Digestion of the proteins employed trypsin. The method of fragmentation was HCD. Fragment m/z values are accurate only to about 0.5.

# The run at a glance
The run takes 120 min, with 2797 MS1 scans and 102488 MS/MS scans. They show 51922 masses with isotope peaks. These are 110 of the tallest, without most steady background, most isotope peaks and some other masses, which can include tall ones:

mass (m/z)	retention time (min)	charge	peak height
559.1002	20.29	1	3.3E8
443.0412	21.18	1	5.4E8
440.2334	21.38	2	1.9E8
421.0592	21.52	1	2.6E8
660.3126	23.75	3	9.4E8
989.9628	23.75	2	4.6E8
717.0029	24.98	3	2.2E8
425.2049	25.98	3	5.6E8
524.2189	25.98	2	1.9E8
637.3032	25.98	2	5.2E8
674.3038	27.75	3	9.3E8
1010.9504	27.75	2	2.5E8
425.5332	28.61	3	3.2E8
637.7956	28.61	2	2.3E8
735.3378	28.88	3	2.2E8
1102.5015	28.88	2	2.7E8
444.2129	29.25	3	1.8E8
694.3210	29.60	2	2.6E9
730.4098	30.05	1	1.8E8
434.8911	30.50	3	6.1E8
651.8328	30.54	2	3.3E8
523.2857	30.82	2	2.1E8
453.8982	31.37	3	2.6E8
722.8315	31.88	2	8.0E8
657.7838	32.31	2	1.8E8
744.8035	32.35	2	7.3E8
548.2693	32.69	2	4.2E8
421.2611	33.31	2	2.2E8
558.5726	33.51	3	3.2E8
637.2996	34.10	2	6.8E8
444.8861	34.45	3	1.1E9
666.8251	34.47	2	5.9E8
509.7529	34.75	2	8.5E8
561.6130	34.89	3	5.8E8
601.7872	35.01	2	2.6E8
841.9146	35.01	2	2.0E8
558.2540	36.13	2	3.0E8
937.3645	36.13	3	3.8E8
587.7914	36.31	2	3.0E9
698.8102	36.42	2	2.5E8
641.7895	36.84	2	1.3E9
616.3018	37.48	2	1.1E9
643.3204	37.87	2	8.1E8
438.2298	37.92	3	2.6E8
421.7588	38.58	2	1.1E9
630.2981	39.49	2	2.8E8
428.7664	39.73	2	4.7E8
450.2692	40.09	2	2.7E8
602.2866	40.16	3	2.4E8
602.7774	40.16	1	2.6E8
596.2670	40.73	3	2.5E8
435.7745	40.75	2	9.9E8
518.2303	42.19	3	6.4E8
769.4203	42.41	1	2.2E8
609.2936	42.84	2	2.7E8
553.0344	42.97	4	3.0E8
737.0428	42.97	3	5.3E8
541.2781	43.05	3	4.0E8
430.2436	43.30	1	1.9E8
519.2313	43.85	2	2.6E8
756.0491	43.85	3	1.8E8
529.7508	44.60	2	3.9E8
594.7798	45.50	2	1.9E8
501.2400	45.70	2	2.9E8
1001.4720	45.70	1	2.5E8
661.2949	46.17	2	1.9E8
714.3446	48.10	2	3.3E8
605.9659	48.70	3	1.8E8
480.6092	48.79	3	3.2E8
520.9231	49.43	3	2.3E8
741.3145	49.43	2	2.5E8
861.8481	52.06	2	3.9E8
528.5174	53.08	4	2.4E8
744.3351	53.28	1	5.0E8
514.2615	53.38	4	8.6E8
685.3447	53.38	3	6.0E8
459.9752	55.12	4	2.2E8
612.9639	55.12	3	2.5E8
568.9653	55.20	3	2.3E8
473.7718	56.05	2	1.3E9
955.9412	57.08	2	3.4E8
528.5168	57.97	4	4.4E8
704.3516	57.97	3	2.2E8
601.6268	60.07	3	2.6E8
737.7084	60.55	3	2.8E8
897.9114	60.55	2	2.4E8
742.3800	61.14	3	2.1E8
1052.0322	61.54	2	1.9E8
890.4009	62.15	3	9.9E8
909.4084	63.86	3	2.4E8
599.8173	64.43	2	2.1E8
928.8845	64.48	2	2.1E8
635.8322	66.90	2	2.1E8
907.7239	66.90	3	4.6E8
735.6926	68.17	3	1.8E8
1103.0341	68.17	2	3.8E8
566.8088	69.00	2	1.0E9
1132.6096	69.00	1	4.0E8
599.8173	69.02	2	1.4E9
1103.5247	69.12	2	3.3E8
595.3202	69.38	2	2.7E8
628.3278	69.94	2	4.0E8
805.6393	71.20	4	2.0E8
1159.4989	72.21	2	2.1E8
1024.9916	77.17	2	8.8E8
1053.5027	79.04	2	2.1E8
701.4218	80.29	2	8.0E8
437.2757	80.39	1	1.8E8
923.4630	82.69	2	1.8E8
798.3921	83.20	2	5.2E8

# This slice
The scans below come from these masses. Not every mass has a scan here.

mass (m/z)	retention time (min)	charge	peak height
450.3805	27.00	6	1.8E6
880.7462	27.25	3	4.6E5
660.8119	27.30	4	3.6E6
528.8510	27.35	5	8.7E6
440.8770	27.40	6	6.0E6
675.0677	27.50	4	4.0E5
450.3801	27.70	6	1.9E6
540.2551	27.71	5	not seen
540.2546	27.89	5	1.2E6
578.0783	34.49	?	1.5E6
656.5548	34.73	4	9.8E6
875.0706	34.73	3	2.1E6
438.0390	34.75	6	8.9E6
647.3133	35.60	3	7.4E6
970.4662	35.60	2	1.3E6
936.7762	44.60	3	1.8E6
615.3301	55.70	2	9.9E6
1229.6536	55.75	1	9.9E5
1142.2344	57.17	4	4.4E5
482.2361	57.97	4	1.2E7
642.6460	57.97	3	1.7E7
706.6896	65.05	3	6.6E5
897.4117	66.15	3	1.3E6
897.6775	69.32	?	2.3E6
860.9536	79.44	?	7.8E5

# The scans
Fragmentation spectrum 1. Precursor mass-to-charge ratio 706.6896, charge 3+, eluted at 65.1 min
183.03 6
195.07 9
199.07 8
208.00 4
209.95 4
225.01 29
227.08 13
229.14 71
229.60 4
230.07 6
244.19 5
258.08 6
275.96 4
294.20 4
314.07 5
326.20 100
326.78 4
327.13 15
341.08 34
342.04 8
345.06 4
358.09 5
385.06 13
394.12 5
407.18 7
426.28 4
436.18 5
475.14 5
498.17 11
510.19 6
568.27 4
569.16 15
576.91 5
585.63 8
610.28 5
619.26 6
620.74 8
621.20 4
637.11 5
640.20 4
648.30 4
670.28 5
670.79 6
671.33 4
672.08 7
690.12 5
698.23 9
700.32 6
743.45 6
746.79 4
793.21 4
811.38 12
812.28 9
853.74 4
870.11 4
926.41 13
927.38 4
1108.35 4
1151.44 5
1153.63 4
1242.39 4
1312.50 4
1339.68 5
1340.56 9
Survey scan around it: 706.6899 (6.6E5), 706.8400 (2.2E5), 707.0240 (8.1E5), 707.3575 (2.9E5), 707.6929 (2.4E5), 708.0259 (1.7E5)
Candidate peptides:
#1 SHC[+57.0215]IAEIDKDAVPENLPPL | very high
Ion assignments:
229.14 → y2
326.20 → y3
225.01 → b2
385.06 → b3
498.17 → b4
569.16 → b5
698.23 → b6
811.38 → b7
926.41 → b8
620.74 → b11^2
1339.68 → b12
1151.44 → b10-18
927.38 → b8 isotope

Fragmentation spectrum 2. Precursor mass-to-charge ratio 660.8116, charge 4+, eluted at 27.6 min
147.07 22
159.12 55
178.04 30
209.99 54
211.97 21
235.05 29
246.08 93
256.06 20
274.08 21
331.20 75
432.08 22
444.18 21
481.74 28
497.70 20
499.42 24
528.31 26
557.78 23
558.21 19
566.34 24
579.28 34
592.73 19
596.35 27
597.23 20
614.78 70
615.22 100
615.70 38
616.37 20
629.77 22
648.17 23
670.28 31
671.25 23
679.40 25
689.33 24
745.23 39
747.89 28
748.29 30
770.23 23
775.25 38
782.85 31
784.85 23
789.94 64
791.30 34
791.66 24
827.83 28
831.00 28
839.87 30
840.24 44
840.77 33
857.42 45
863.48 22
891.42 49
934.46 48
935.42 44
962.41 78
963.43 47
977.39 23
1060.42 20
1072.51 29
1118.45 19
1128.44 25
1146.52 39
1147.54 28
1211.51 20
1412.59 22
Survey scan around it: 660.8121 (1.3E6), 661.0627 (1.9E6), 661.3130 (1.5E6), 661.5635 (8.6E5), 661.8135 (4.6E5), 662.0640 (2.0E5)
Candidate peptides:
#1 C[+57.0215]IC[+57.0215]RPGFAPSHEPHHC[+57.0215]TPARPR | very high
Ion assignments:
499.42 → y4
596.35 → y5
857.42 → y7
497.70 → y8^2
566.34 → y9^2
614.78 → y10^2
748.29 → y12^2
791.30 → y13^2
840.24 → y14^2
789.94 → y20^3
274.08 → b2
891.42 → b7
962.41 → b8
481.74 → b8^2
1146.52 → b10
1412.59 → b12
1211.51 → y10-17
831.00 → y14-18^2
256.06 → b2-18
1128.44 → b10-18
246.08 → a2
863.48 → a7
1118.45 → a10
670.28 → b5-17 or y11-18^2
679.40 → y11^2 or y6-18
977.39 → y17^2 or y8-17
963.43 → b8 isotope
1147.54 → b10 isotope

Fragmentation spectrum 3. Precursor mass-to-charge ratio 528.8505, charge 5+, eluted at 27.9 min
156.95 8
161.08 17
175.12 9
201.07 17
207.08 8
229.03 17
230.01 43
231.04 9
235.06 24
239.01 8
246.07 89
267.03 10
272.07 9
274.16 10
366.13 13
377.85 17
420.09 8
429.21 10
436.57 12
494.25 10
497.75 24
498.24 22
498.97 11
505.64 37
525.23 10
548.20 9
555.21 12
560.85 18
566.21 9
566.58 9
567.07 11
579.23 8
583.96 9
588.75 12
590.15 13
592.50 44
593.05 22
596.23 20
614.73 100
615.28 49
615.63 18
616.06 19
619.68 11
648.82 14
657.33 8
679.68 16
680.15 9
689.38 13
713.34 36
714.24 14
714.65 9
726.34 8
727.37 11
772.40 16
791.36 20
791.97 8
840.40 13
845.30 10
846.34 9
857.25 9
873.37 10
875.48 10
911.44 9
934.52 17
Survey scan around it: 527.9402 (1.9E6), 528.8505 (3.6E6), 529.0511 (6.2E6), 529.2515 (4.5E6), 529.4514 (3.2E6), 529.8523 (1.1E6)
The same neutral mass as scan 2, at another charge and at about the same time. Shared peaks include scan 2's b2, y5, y7, y10^2 and y13^2.
Candidate peptides:
#1 C[+57.0215]IC[+57.0215]RPGFAPSHEPHHC[+57.0215]TPARPR | very high
Ion assignments:
175.12 → y1
272.07 → y2
596.23 → y5
857.25 → y7
614.73 → y10^2
679.68 → y11^2
791.36 → y13^2
875.48 → y15^2
274.16 → b2
590.15 → b4
579.23 → y5-17
726.34 → b6-18
873.37 → b7-18
246.07 → a2
840.40 → y7-17 or y14^2

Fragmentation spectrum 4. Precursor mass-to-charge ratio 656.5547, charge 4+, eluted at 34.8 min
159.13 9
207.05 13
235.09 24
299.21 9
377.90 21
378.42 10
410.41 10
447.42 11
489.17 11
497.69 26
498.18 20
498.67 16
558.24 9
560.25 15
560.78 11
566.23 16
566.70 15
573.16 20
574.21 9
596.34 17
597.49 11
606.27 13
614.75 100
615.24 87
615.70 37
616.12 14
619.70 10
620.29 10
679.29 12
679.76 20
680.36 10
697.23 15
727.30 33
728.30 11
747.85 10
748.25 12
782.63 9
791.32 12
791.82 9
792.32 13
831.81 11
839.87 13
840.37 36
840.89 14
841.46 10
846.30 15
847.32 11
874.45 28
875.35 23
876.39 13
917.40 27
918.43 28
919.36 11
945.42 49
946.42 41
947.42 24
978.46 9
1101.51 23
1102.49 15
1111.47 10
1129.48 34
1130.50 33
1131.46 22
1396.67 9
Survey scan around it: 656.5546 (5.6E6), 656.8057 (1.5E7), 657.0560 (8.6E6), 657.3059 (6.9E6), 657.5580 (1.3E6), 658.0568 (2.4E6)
Relative to scan 3, this peptide measures about 17.03 Da lighter. Shared peaks include scan 3's y5, y10^2, y11^2 and y13^2. Moved by the same mass: that scan's b4 to 573.16.
Candidate peptides:
#1 C[+39.9949]IC[+57.0215]RPGFAPSHEPHHC[+57.0215]TPARPR | moderate
Ion assignments:
596.34 → y5
566.23 → y9^2
614.75 → y10^2
679.29 → y11^2
747.85 → y12^2
791.32 → y13^2
840.37 → y14^2
573.16 → b4
727.30 → b6
874.45 → b7
945.42 → b8
1129.48 → b10
1111.47 → b10-18
917.40 → a8
1101.51 → a10
574.21 → b4 isotope
728.30 → b6 isotope

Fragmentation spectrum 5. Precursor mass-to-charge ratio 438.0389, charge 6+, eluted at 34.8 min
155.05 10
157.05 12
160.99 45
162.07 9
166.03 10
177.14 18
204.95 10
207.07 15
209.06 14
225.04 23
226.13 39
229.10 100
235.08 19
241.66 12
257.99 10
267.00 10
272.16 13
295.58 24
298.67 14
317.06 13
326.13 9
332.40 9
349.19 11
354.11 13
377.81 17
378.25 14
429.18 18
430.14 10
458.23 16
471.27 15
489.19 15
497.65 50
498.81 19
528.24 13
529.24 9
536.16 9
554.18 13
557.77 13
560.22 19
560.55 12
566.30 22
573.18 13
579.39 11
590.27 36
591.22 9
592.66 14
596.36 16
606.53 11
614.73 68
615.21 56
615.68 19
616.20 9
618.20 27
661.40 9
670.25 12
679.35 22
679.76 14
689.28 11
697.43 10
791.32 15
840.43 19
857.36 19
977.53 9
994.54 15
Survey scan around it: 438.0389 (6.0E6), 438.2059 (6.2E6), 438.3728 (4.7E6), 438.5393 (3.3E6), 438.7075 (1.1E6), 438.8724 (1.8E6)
Relative to scan 3, this peptide measures about 17.03 Da lighter. Shared peaks include scan 3's y2, y5, y7, y10^2 and y13^2. Moved by the same mass: scan 3's b4 to 573.18.
Candidate peptides:
#1 C[+39.9949]IC[+57.0215]RPGFAPSHEPHHC[+57.0215]TPARPR | moderate
Ion assignments:
272.16 → y2
596.36 → y5
697.43 → y6
857.36 → y7
994.54 → y8
497.65 → y8^2
614.73 → y10^2
791.32 → y13^2
573.18 → b4
670.25 → b5
229.10 → a2
679.35 → y11^2 or y6-18
977.53 → y17^2 or y8-17

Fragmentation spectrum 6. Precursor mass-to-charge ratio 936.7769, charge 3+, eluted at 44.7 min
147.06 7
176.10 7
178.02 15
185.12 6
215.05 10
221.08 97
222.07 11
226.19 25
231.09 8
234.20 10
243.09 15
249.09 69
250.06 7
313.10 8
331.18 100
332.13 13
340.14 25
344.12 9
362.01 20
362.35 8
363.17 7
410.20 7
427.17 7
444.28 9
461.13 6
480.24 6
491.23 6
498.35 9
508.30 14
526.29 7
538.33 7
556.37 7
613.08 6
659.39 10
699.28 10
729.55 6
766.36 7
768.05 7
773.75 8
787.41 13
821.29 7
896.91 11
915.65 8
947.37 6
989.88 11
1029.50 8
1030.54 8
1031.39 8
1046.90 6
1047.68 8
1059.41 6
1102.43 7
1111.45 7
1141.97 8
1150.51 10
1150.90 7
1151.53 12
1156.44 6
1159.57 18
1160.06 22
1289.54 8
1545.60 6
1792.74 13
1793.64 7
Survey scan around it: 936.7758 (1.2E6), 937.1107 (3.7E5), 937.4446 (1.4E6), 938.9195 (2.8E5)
Candidate peptides:
#1 TFLEPQNSVSSEETDDNKQNTLPSK | very high
Ion assignments:
147.06 → y1
234.20 → y2
331.18 → y3
444.28 → y4
659.39 → y6
787.41 → y7
915.65 → y8
1029.50 → y9
1792.74 → y16
896.91 → y16^2
989.88 → y18^2
1046.90 → y19^2
1159.57 → y21^2
249.09 → b2
491.23 → b4
947.37 → b17^2
313.10 → y3-18
427.17 → y4-17
1150.51 → y21-18^2
231.09 → b2-18
344.12 → b3-18
699.28 → b6-17
766.36 → b14-18^2
221.08 → a2
1793.64 → y16 isotope

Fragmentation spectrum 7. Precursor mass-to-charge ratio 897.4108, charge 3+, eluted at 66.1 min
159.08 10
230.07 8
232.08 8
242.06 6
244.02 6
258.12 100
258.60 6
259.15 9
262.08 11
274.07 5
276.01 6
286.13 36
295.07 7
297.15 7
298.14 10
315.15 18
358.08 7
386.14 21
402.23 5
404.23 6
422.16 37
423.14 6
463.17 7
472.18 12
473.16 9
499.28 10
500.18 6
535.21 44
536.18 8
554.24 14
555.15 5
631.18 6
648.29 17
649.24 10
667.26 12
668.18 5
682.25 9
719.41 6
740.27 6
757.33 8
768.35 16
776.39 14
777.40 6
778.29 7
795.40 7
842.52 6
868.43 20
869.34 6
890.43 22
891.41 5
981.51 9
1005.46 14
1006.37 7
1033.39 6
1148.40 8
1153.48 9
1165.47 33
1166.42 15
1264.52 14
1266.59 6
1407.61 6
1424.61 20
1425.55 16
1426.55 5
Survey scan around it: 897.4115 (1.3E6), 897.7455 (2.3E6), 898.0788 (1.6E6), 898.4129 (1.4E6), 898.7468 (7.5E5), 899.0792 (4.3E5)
Candidate peptides:
#1 [+57.0215]-DIWKPAPC[+57.0215]QIC[+57.0215]VC[+57.0215]DNGAILC[+57.0215]DK | low
#2 D[+57.0215]IWKPAPC[+57.0215]QIC[+57.0215]VC[+57.0215]DNGAILC[+57.0215]DK | very low
Localization is not certain.
Ion assignments for the first candidate:
262.08 → y2
422.16 → y3
535.21 → y4
648.29 → y5
719.41 → y6
776.39 → y7
890.43 → y8
1005.46 → y9
1165.47 → y10
1264.52 → y11
1424.61 → y12
286.13 → b2
472.18 → b3
768.35 → b6
1153.48 → b9
1266.59 → b10
244.02 → y2-18
404.23 → y3-18
1148.40 → y10-17
1407.61 → y12-17
258.12 → a2
159.08 → immonium W
423.14 → y3 isotope
536.18 → y4 isotope
649.24 → y5 isotope
777.40 → y7 isotope
891.41 → y8 isotope
1006.37 → y9 isotope
1166.42 → y10 isotope
1425.55 → y12 isotope

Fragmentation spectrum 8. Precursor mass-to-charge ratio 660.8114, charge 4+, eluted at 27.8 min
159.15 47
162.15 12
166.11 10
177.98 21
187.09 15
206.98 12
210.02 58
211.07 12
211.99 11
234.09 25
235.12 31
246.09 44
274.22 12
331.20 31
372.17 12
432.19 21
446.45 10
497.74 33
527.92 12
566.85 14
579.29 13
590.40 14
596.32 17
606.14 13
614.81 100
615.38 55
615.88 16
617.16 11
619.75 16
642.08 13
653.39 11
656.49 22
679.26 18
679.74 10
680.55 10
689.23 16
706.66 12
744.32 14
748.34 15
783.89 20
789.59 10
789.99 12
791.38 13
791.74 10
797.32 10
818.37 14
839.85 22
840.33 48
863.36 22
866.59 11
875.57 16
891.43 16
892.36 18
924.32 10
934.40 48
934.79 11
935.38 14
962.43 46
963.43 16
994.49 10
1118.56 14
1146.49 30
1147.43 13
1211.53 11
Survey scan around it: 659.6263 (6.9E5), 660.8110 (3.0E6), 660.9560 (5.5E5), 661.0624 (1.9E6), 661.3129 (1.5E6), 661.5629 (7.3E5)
Same neutral mass as scan 3, in a different charge state and at about the same time. Recurring here: that scan's b2, b4, y5, y10^2, y11^2, y13^2 and y15^2.
Candidate peptides:
#1 C[+57.0215]IC[+57.0215]RPGFAPSHEPHHC[+57.0215]TPARPR | very high
Ion assignments:
596.32 → y5
994.49 → y8
497.74 → y8^2
614.81 → y10^2
679.74 → y11^2
748.34 → y12^2
791.38 → y13^2
840.33 → y14^2
875.57 → y15^2
789.99 → y20^3
274.22 → b2
590.40 → b4
744.32 → b6
891.43 → b7
446.45 → b7^2
962.43 → b8
1146.49 → b10
706.66 → b12^2
892.36 → b15^2
579.29 → y5-17
1211.53 → y10-17
246.09 → a2
934.40 → a8
1118.56 → a10
656.49 → precursor-18^4
963.43 → b8 isotope
1147.43 → b10 isotope

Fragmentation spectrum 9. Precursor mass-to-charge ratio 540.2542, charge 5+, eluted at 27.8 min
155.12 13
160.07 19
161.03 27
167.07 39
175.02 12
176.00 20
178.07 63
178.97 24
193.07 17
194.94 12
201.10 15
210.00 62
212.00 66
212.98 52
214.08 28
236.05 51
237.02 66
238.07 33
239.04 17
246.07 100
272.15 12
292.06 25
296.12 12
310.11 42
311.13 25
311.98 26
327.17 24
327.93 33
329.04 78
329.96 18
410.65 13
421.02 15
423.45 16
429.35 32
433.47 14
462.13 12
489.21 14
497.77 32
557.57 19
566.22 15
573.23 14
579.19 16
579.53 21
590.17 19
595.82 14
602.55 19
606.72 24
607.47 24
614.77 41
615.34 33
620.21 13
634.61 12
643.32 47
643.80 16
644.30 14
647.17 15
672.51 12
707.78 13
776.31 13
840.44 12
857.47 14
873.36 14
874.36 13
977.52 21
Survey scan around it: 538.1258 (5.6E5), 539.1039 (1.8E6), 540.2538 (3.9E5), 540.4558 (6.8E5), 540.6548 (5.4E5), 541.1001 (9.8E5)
Candidate peptides:
#1 C[+57.0215]IC[+57.0215]RPGFAPSHEPH[+57.0215]HC[+57.0215]TPARPR | very low
#2 C[+57.0215]IC[+57.0215]RPGFAPSHE[+57.0215]PHHC[+57.0215]TPARPR | very low
#3 C[+57.0215]IC[+57.0215]RPGFAPSH[+57.0215]EPHHC[+57.0215]TPARPR | very low
#4 C[+57.0215]IC[+57.0215]RPGFAPSHEPHH[+57.0215]C[+57.0215]TPARPR | very low
Localization is not certain.
Ion assignments for the first candidate:
175.02 → y1
272.15 → y2
857.47 → y7
429.35 → y7^2
497.77 → y8^2
643.32 → y10^2
707.78 → y11^2
776.31 → y12^2
590.17 → b4
873.36 → b7-18
246.07 → a2
977.52 → y16^2 or y8-17

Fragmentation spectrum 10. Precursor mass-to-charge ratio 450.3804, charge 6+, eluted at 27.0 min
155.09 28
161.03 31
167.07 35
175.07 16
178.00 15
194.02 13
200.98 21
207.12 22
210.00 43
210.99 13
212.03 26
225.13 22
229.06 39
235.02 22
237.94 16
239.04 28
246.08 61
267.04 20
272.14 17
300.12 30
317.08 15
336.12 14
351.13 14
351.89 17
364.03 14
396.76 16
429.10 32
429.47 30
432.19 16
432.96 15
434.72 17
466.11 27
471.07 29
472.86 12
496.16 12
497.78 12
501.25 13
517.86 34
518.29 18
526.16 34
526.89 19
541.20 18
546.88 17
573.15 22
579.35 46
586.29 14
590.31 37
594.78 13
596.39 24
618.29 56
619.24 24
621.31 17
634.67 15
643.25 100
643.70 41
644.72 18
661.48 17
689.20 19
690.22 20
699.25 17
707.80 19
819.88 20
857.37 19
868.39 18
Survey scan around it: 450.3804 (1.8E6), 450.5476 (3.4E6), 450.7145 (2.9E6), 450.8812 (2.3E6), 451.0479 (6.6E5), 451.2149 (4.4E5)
Candidate peptides:
#1 C[+57.0215]IC[+57.0215]RPGFAPSHEPH[+57.0215]HC[+57.0215]TPARPR | low
#2 C[+57.0215]IC[+57.0215]RPGFAPSHEPHH[+57.0215]C[+57.0215]TPARPR | very low
Localization is not certain.
Ion assignments for the first candidate:
175.07 → y1
272.14 → y2
596.39 → y5
857.37 → y7
429.47 → y7^2
707.80 → y11^2
819.88 → y13^2
868.39 → y14^2
590.31 → b4
246.08 → a2
579.35 → y14^3 or y5-17

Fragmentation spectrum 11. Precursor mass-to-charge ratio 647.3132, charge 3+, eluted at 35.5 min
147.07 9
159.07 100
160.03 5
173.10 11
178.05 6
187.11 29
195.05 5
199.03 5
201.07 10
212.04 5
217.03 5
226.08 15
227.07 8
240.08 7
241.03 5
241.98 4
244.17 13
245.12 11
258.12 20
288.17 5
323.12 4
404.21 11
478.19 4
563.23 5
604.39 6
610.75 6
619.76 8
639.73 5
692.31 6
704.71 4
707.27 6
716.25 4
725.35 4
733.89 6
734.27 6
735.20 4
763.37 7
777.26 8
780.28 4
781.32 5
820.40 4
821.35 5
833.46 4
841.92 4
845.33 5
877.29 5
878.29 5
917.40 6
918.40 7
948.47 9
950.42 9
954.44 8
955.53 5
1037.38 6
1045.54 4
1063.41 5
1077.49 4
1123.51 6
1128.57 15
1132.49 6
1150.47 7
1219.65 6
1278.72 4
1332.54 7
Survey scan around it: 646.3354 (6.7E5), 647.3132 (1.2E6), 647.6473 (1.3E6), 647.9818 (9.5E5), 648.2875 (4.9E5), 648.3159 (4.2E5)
Candidate peptides:
#1 SVAESPQLHEEESLKEQ | very high
Ion assignments:
147.07 → y1
404.21 → y3
1128.57 → y9
733.89 → y12^2
841.92 → y14^2
187.11 → b2
258.12 → b3
240.08 → b3-18
159.07 → a2

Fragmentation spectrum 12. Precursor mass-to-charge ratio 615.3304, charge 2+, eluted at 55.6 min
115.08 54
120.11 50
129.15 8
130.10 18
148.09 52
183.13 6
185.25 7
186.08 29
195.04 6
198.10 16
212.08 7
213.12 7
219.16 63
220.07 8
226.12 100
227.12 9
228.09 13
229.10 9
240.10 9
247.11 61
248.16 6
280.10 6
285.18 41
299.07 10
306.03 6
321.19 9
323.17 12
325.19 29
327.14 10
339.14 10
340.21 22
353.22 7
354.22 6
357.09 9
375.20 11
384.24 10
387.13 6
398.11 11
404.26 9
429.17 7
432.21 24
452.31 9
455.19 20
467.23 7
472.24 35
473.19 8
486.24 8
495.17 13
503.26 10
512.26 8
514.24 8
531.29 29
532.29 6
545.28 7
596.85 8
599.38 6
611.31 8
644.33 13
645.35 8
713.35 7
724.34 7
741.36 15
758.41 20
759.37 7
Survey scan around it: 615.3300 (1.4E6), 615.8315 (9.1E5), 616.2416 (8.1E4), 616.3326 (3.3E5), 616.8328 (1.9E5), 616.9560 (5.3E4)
Candidate peptides:
#1 FVGQVLNPQVE | very high
Ion assignments:
148.09 → y1
375.20 → y3
472.24 → y4
432.21 → b4
531.29 → b5
644.33 → b6
758.41 → b7
455.19 → y4-17
514.24 → b5-17
741.36 → b7-17
219.16 → a2
404.26 → a4
503.26 → a5
247.11 → y2 or b2
473.19 → y4 isotope
532.29 → b5 isotope
759.37 → b7 isotope

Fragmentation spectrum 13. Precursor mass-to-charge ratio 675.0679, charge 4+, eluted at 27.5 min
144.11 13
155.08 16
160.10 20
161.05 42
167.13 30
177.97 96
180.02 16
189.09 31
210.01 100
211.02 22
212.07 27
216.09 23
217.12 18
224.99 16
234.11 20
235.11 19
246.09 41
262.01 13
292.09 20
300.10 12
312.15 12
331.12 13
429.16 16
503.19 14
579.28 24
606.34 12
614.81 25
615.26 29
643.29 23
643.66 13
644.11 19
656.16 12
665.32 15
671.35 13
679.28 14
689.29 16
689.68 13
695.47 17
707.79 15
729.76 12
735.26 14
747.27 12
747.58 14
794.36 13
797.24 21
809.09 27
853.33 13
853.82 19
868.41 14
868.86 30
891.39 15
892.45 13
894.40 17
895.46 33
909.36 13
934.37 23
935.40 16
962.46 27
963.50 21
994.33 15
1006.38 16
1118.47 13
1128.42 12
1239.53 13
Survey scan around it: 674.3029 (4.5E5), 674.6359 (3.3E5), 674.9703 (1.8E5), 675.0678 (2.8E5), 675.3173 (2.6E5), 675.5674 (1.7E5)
Candidate peptides:
#1 C[+57.0215]IC[+57.0215]RPGFAPSH[+57.0215]EPHHC[+57.0215]TPARPR | very low
#2 C[+57.0215]IC[+57.0215]RPGFAPSHEPH[+57.0215]HC[+57.0215]TPARPR | very low
#3 C[+57.0215]IC[+57.0215]RPGFAPSHEPHH[+57.0215]C[+57.0215]TPARPR | very low
#4 C[+57.0215]IC[+57.0215]RPGFAPSHE[+57.0215]PHHC[+57.0215]TPARPR | very low
Localization is not certain.
Ion assignments for the first candidate:
994.33 → y8
868.86 → y14^2
1006.38 → y17^2
891.39 → b7
962.46 → b8
735.26 → b12^2
1128.42 → b10-18
246.09 → a2
579.28 → y5-17 or y14^3
679.28 → y11^2 or y6-18
963.50 → b8 isotope

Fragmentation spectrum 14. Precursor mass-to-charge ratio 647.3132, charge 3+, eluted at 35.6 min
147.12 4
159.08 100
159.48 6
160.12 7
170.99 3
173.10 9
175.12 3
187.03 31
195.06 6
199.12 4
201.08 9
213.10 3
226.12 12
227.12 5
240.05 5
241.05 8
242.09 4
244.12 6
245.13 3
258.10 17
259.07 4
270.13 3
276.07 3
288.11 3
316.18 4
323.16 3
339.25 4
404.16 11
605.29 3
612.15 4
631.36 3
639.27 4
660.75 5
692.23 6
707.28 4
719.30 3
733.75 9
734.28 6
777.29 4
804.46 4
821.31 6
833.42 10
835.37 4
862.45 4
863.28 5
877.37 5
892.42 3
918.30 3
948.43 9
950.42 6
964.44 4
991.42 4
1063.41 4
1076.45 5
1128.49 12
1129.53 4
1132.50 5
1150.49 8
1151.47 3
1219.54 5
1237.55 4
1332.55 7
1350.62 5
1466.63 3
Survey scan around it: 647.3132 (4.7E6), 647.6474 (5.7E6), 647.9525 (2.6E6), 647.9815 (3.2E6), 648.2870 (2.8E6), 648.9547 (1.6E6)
Same precursor as scan 11 and at about the same time. The peaks in common include that scan's b2, b3, y1, y3, y9 and y12^2.
Candidate peptides:
#1 SVAESPQLHEEESLKEQ | very high
Ion assignments:
147.12 → y1
276.07 → y2
404.16 → y3
862.45 → y7
991.42 → y8
1128.49 → y9
1466.63 → y12
733.75 → y12^2
777.29 → y13^2
877.37 → y15^2
187.03 → b2
258.10 → b3
240.05 → b3-18
159.08 → a2
1129.53 → y9 isotope

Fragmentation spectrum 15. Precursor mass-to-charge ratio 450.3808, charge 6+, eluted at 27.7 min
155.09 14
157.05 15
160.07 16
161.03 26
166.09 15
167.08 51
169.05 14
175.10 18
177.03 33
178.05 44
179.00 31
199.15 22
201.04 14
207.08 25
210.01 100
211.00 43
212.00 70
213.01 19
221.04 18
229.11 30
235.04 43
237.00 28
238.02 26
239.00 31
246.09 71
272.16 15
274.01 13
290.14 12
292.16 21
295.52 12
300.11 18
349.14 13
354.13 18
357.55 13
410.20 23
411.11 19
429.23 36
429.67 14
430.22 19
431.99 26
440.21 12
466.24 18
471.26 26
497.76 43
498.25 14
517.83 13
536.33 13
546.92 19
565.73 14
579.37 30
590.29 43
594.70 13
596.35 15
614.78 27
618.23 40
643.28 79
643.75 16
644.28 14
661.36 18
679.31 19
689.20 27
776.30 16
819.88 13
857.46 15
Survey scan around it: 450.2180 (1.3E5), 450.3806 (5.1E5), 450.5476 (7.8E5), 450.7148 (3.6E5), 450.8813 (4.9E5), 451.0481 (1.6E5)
Candidate peptides:
#1 C[+57.0215]IC[+57.0215]RPGFAPSH[+57.0215]EPHHC[+57.0215]TPARPR | low
#2 C[+57.0215]IC[+57.0215]RPGFAPSHEPH[+57.0215]HC[+57.0215]TPARPR | very low
#3 C[+57.0215]IC[+57.0215]RPGFAPSHEPHH[+57.0215]C[+57.0215]TPARPR | very low
Localization is not certain.
Ion assignments for the first candidate:
175.10 → y1
272.16 → y2
596.35 → y5
857.46 → y7
429.23 → y7^2
497.76 → y8^2
776.30 → y12^2
819.88 → y13^2
274.01 → b2
590.29 → b4
246.09 → a2
579.37 → y5-17 or y14^3
679.31 → y11^2 or y6-18

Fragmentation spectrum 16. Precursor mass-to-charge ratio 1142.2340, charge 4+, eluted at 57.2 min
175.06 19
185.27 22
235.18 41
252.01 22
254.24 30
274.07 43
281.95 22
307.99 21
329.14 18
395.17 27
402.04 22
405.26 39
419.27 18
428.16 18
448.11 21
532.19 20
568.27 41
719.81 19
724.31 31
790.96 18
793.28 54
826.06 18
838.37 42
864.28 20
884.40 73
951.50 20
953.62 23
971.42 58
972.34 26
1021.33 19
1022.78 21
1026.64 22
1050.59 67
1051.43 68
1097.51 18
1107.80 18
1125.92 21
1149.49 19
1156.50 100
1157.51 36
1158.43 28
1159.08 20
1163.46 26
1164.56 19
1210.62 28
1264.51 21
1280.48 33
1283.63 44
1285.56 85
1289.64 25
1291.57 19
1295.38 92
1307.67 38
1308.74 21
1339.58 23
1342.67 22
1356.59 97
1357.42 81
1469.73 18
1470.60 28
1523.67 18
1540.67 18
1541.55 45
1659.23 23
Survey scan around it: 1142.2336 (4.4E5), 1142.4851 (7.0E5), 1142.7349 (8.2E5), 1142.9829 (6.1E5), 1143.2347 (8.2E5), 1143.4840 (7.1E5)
Candidate peptides: no confident match

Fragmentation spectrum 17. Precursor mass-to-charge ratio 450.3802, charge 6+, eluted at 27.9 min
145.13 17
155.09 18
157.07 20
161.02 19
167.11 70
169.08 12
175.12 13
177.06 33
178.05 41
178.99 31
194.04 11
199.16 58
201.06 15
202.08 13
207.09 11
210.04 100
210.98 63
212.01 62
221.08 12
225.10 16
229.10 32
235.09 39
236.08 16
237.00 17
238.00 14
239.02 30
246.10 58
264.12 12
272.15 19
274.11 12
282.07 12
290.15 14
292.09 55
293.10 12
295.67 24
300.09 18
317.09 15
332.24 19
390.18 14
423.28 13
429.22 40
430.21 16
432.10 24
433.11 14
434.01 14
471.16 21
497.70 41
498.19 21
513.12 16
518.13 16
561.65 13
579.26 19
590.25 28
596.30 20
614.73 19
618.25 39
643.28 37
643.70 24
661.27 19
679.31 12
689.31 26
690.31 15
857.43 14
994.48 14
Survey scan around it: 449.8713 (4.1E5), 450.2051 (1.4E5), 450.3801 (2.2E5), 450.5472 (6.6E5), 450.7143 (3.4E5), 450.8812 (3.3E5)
Candidate peptides: no confident match

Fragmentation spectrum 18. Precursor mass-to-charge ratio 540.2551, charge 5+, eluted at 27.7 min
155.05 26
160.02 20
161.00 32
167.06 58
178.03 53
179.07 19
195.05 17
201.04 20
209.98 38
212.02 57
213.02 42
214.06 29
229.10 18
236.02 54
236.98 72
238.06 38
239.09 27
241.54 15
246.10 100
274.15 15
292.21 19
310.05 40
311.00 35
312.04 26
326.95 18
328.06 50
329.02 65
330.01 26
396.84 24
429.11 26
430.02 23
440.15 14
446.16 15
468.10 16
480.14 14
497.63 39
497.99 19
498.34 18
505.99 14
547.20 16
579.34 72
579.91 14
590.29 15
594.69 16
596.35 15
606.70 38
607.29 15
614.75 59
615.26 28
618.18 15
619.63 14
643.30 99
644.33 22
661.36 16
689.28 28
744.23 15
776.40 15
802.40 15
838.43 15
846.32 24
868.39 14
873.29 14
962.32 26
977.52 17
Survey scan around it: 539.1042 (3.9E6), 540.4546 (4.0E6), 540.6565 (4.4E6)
Candidate peptides:
#1 C[+57.0215]IC[+57.0215]RPGFAPSHEPH[+57.0215]HC[+57.0215]TPARPR | low
#2 C[+57.0215]IC[+57.0215]RPGFAPSH[+57.0215]EPHHC[+57.0215]TPARPR | very low
#3 C[+57.0215]IC[+57.0215]RPGFAPSHEPHH[+57.0215]C[+57.0215]TPARPR | very low
#4 C[+57.0215]IC[+57.0215]RPGFAPSHE[+57.0215]PHHC[+57.0215]TPARPR | very low
Localization is not certain.
Ion assignments for the first candidate:
596.35 → y5
643.30 → y10^2
776.40 → y12^2
547.20 → y13^3
868.39 → y14^2
274.15 → b2
590.29 → b4
744.23 → b6
446.16 → b7^2
962.32 → b8
873.29 → b7-18
246.10 → a2
497.99 → y8^2 or b13-18^3
579.34 → y14^3 or y5-17
977.52 → y16^2 or y8-17

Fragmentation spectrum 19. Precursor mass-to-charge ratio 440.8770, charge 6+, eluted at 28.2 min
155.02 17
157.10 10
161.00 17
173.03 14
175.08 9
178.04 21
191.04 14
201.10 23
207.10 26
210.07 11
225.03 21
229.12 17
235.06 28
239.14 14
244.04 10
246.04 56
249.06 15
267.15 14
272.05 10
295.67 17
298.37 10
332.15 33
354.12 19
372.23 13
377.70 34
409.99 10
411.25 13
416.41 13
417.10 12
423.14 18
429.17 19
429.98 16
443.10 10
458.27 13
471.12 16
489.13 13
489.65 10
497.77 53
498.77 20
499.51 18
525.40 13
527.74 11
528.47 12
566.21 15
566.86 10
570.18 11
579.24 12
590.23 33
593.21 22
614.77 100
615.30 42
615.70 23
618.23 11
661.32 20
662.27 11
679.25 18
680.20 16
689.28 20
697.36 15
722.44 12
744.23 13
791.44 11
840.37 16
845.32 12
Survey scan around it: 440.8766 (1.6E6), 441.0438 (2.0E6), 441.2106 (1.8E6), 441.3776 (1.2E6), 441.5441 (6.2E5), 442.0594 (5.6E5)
The same neutral mass as scan 2, in a different charge state. Recurring here: that scan's y8^2, y10^2 and y13^2.
Candidate peptides:
#1 C[+57.0215]IC[+57.0215]RPGFAPSHEPHHC[+57.0215]TPARPR | very high
Ion assignments:
175.08 → y1
272.05 → y2
697.36 → y6
497.77 → y8^2
614.77 → y10^2
791.44 → y13^2
590.23 → b4
295.67 → b4^2
744.23 → b6
157.10 → y1-18
246.04 → a2
679.25 → y11^2 or y6-18
840.37 → y7-17 or y14^2

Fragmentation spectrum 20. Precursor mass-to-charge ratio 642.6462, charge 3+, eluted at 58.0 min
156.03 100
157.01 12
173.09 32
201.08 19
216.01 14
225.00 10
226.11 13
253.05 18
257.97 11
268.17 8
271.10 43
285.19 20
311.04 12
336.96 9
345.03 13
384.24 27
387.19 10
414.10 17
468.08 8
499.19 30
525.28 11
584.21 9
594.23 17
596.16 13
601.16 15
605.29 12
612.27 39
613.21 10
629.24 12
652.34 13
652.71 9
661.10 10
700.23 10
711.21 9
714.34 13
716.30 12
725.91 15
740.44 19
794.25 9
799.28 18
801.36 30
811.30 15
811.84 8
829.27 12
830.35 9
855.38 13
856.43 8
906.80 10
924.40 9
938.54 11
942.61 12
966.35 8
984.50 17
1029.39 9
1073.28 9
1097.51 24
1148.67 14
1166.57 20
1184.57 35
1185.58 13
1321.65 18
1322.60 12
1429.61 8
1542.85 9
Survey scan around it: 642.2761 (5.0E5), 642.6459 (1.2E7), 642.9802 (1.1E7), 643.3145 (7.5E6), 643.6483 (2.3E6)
Candidate peptides:
#1 LSQEFHSLEDKLDLDH | very high
Ion assignments:
156.03 → y1
271.10 → y2
384.24 → y3
499.19 → y4
612.27 → y5
740.44 → y6
855.38 → y7
984.50 → y8
1097.51 → y9
1184.57 → y10
1321.65 → y11
799.28 → y13^2
906.80 → y15^2
201.08 → b2
605.29 → b5
829.27 → b7
1542.85 → b13
253.05 → y2-18
1166.57 → y10-18
652.34 → y11-18^2
725.91 → y12-18^2
811.30 → b7-18
924.40 → b8-18
173.09 → a2
801.36 → a7
594.23 → y5-18 or b10^2
714.34 → b12^2 or a6
613.21 → y5 isotope
856.43 → y7 isotope
1185.58 → y10 isotope
1322.60 → y11 isotope

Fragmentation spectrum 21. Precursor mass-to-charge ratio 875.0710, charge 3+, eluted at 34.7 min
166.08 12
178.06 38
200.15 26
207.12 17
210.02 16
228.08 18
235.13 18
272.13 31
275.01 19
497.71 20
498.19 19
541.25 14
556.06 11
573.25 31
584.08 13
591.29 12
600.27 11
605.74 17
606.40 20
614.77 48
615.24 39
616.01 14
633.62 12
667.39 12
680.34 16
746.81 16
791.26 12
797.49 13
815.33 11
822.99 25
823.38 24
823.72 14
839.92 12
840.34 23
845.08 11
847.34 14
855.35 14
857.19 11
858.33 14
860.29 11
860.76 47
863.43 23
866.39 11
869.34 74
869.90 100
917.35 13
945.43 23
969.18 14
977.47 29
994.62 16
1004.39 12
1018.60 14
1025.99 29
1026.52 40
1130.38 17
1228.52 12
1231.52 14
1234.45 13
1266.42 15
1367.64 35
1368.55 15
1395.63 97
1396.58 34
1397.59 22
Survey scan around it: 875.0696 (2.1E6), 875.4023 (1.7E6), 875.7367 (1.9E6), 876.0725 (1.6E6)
Candidate peptides:
#1 C[+39.9949]IC[+57.0215]RPGFAPSHEPHHC[+57.0215]TPARPR | low
Ion assignments:
272.13 → y2
994.62 → y8
1228.52 → y10
614.77 → y10^2
791.26 → y13^2
839.92 → y14^2
1025.99 → y18^2
573.25 → b4
945.43 → b8
1266.42 → b11
1395.63 → b12
746.81 → b13^2
815.33 → b14^2
680.34 → y6-17
977.47 → y17^2 or y8-17
869.34 → precursor-18^3
1396.58 → b12 isotope

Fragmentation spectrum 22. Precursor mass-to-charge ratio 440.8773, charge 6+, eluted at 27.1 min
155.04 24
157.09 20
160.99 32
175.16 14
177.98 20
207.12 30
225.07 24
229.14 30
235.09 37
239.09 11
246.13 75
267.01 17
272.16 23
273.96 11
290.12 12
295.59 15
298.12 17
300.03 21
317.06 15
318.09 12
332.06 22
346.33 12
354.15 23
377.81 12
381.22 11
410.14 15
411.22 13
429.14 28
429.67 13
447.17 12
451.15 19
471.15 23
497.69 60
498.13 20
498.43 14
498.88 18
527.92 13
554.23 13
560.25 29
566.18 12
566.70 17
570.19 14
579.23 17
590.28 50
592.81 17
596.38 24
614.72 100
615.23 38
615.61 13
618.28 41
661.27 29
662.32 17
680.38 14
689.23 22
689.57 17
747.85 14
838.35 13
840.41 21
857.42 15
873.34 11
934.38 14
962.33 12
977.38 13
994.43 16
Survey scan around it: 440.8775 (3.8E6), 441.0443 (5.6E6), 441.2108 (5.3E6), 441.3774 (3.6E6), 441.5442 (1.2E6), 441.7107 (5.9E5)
Same precursor as scan 19. Recurring here: that scan's b4, y1, y2, y8^2 and y10^2.
Candidate peptides:
#1 C[+57.0215]IC[+57.0215]RPGFAPSHEPHHC[+57.0215]TPARPR | very high
Ion assignments:
175.16 → y1
272.16 → y2
596.38 → y5
857.42 → y7
994.43 → y8
497.69 → y8^2
614.72 → y10^2
747.85 → y12^2
273.96 → b2
590.28 → b4
962.33 → b8
157.09 → y1-18
680.38 → y6-17
873.34 → b7-18
246.13 → a2
977.38 → y17^2 or y8-17

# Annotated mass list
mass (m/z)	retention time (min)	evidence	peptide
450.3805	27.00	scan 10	C[+57.0215]IC[+57.0215]RPGFAPSHEPH[+57.0215]HC[+57.0215]TPARPR (only a guess)
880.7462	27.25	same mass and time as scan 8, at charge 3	C[+57.0215]IC[+57.0215]RPGFAPSHEPHHC[+57.0215]TPARPR
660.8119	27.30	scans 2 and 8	C[+57.0215]IC[+57.0215]RPGFAPSHEPHHC[+57.0215]TPARPR
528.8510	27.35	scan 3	C[+57.0215]IC[+57.0215]RPGFAPSHEPHHC[+57.0215]TPARPR
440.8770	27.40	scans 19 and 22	C[+57.0215]IC[+57.0215]RPGFAPSHEPHHC[+57.0215]TPARPR
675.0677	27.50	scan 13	C[+57.0215]IC[+57.0215]RPGFAPSH[+57.0215]EPHHC[+57.0215]TPARPR (only a guess)
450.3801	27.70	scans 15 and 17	C[+57.0215]IC[+57.0215]RPGFAPSH[+57.0215]EPHHC[+57.0215]TPARPR (only a guess)
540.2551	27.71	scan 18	C[+57.0215]IC[+57.0215]RPGFAPSHEPH[+57.0215]HC[+57.0215]TPARPR (site uncertain)
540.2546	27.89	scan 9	C[+57.0215]IC[+57.0215]RPGFAPSHEPH[+57.0215]HC[+57.0215]TPARPR (only a guess)
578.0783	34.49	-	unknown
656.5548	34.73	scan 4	C[+39.9949]IC[+57.0215]RPGFAPSHEPHHC[+57.0215]TPARPR (uncertain)
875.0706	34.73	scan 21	C[+39.9949]IC[+57.0215]RPGFAPSHEPHHC[+57.0215]TPARPR (only a guess)
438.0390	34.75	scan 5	C[+39.9949]IC[+57.0215]RPGFAPSHEPHHC[+57.0215]TPARPR (uncertain)
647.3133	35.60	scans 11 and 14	SVAESPQLHEEESLKEQ
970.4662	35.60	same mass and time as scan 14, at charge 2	SVAESPQLHEEESLKEQ
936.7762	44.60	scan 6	TFLEPQNSVSSEETDDNKQNTLPSK
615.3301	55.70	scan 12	FVGQVLNPQVE
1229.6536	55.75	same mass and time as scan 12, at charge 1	FVGQVLNPQVE
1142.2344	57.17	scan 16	unknown
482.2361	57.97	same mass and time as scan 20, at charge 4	LSQEFHSLEDKLDLDH
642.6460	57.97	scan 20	LSQEFHSLEDKLDLDH
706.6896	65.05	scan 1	SHC[+57.0215]IAEIDKDAVPENLPPL
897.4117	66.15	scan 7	[+57.0215]-DIWKPAPC[+57.0215]QIC[+57.0215]VC[+57.0215]DNGAILC[+57.0215]DK (only a guess)
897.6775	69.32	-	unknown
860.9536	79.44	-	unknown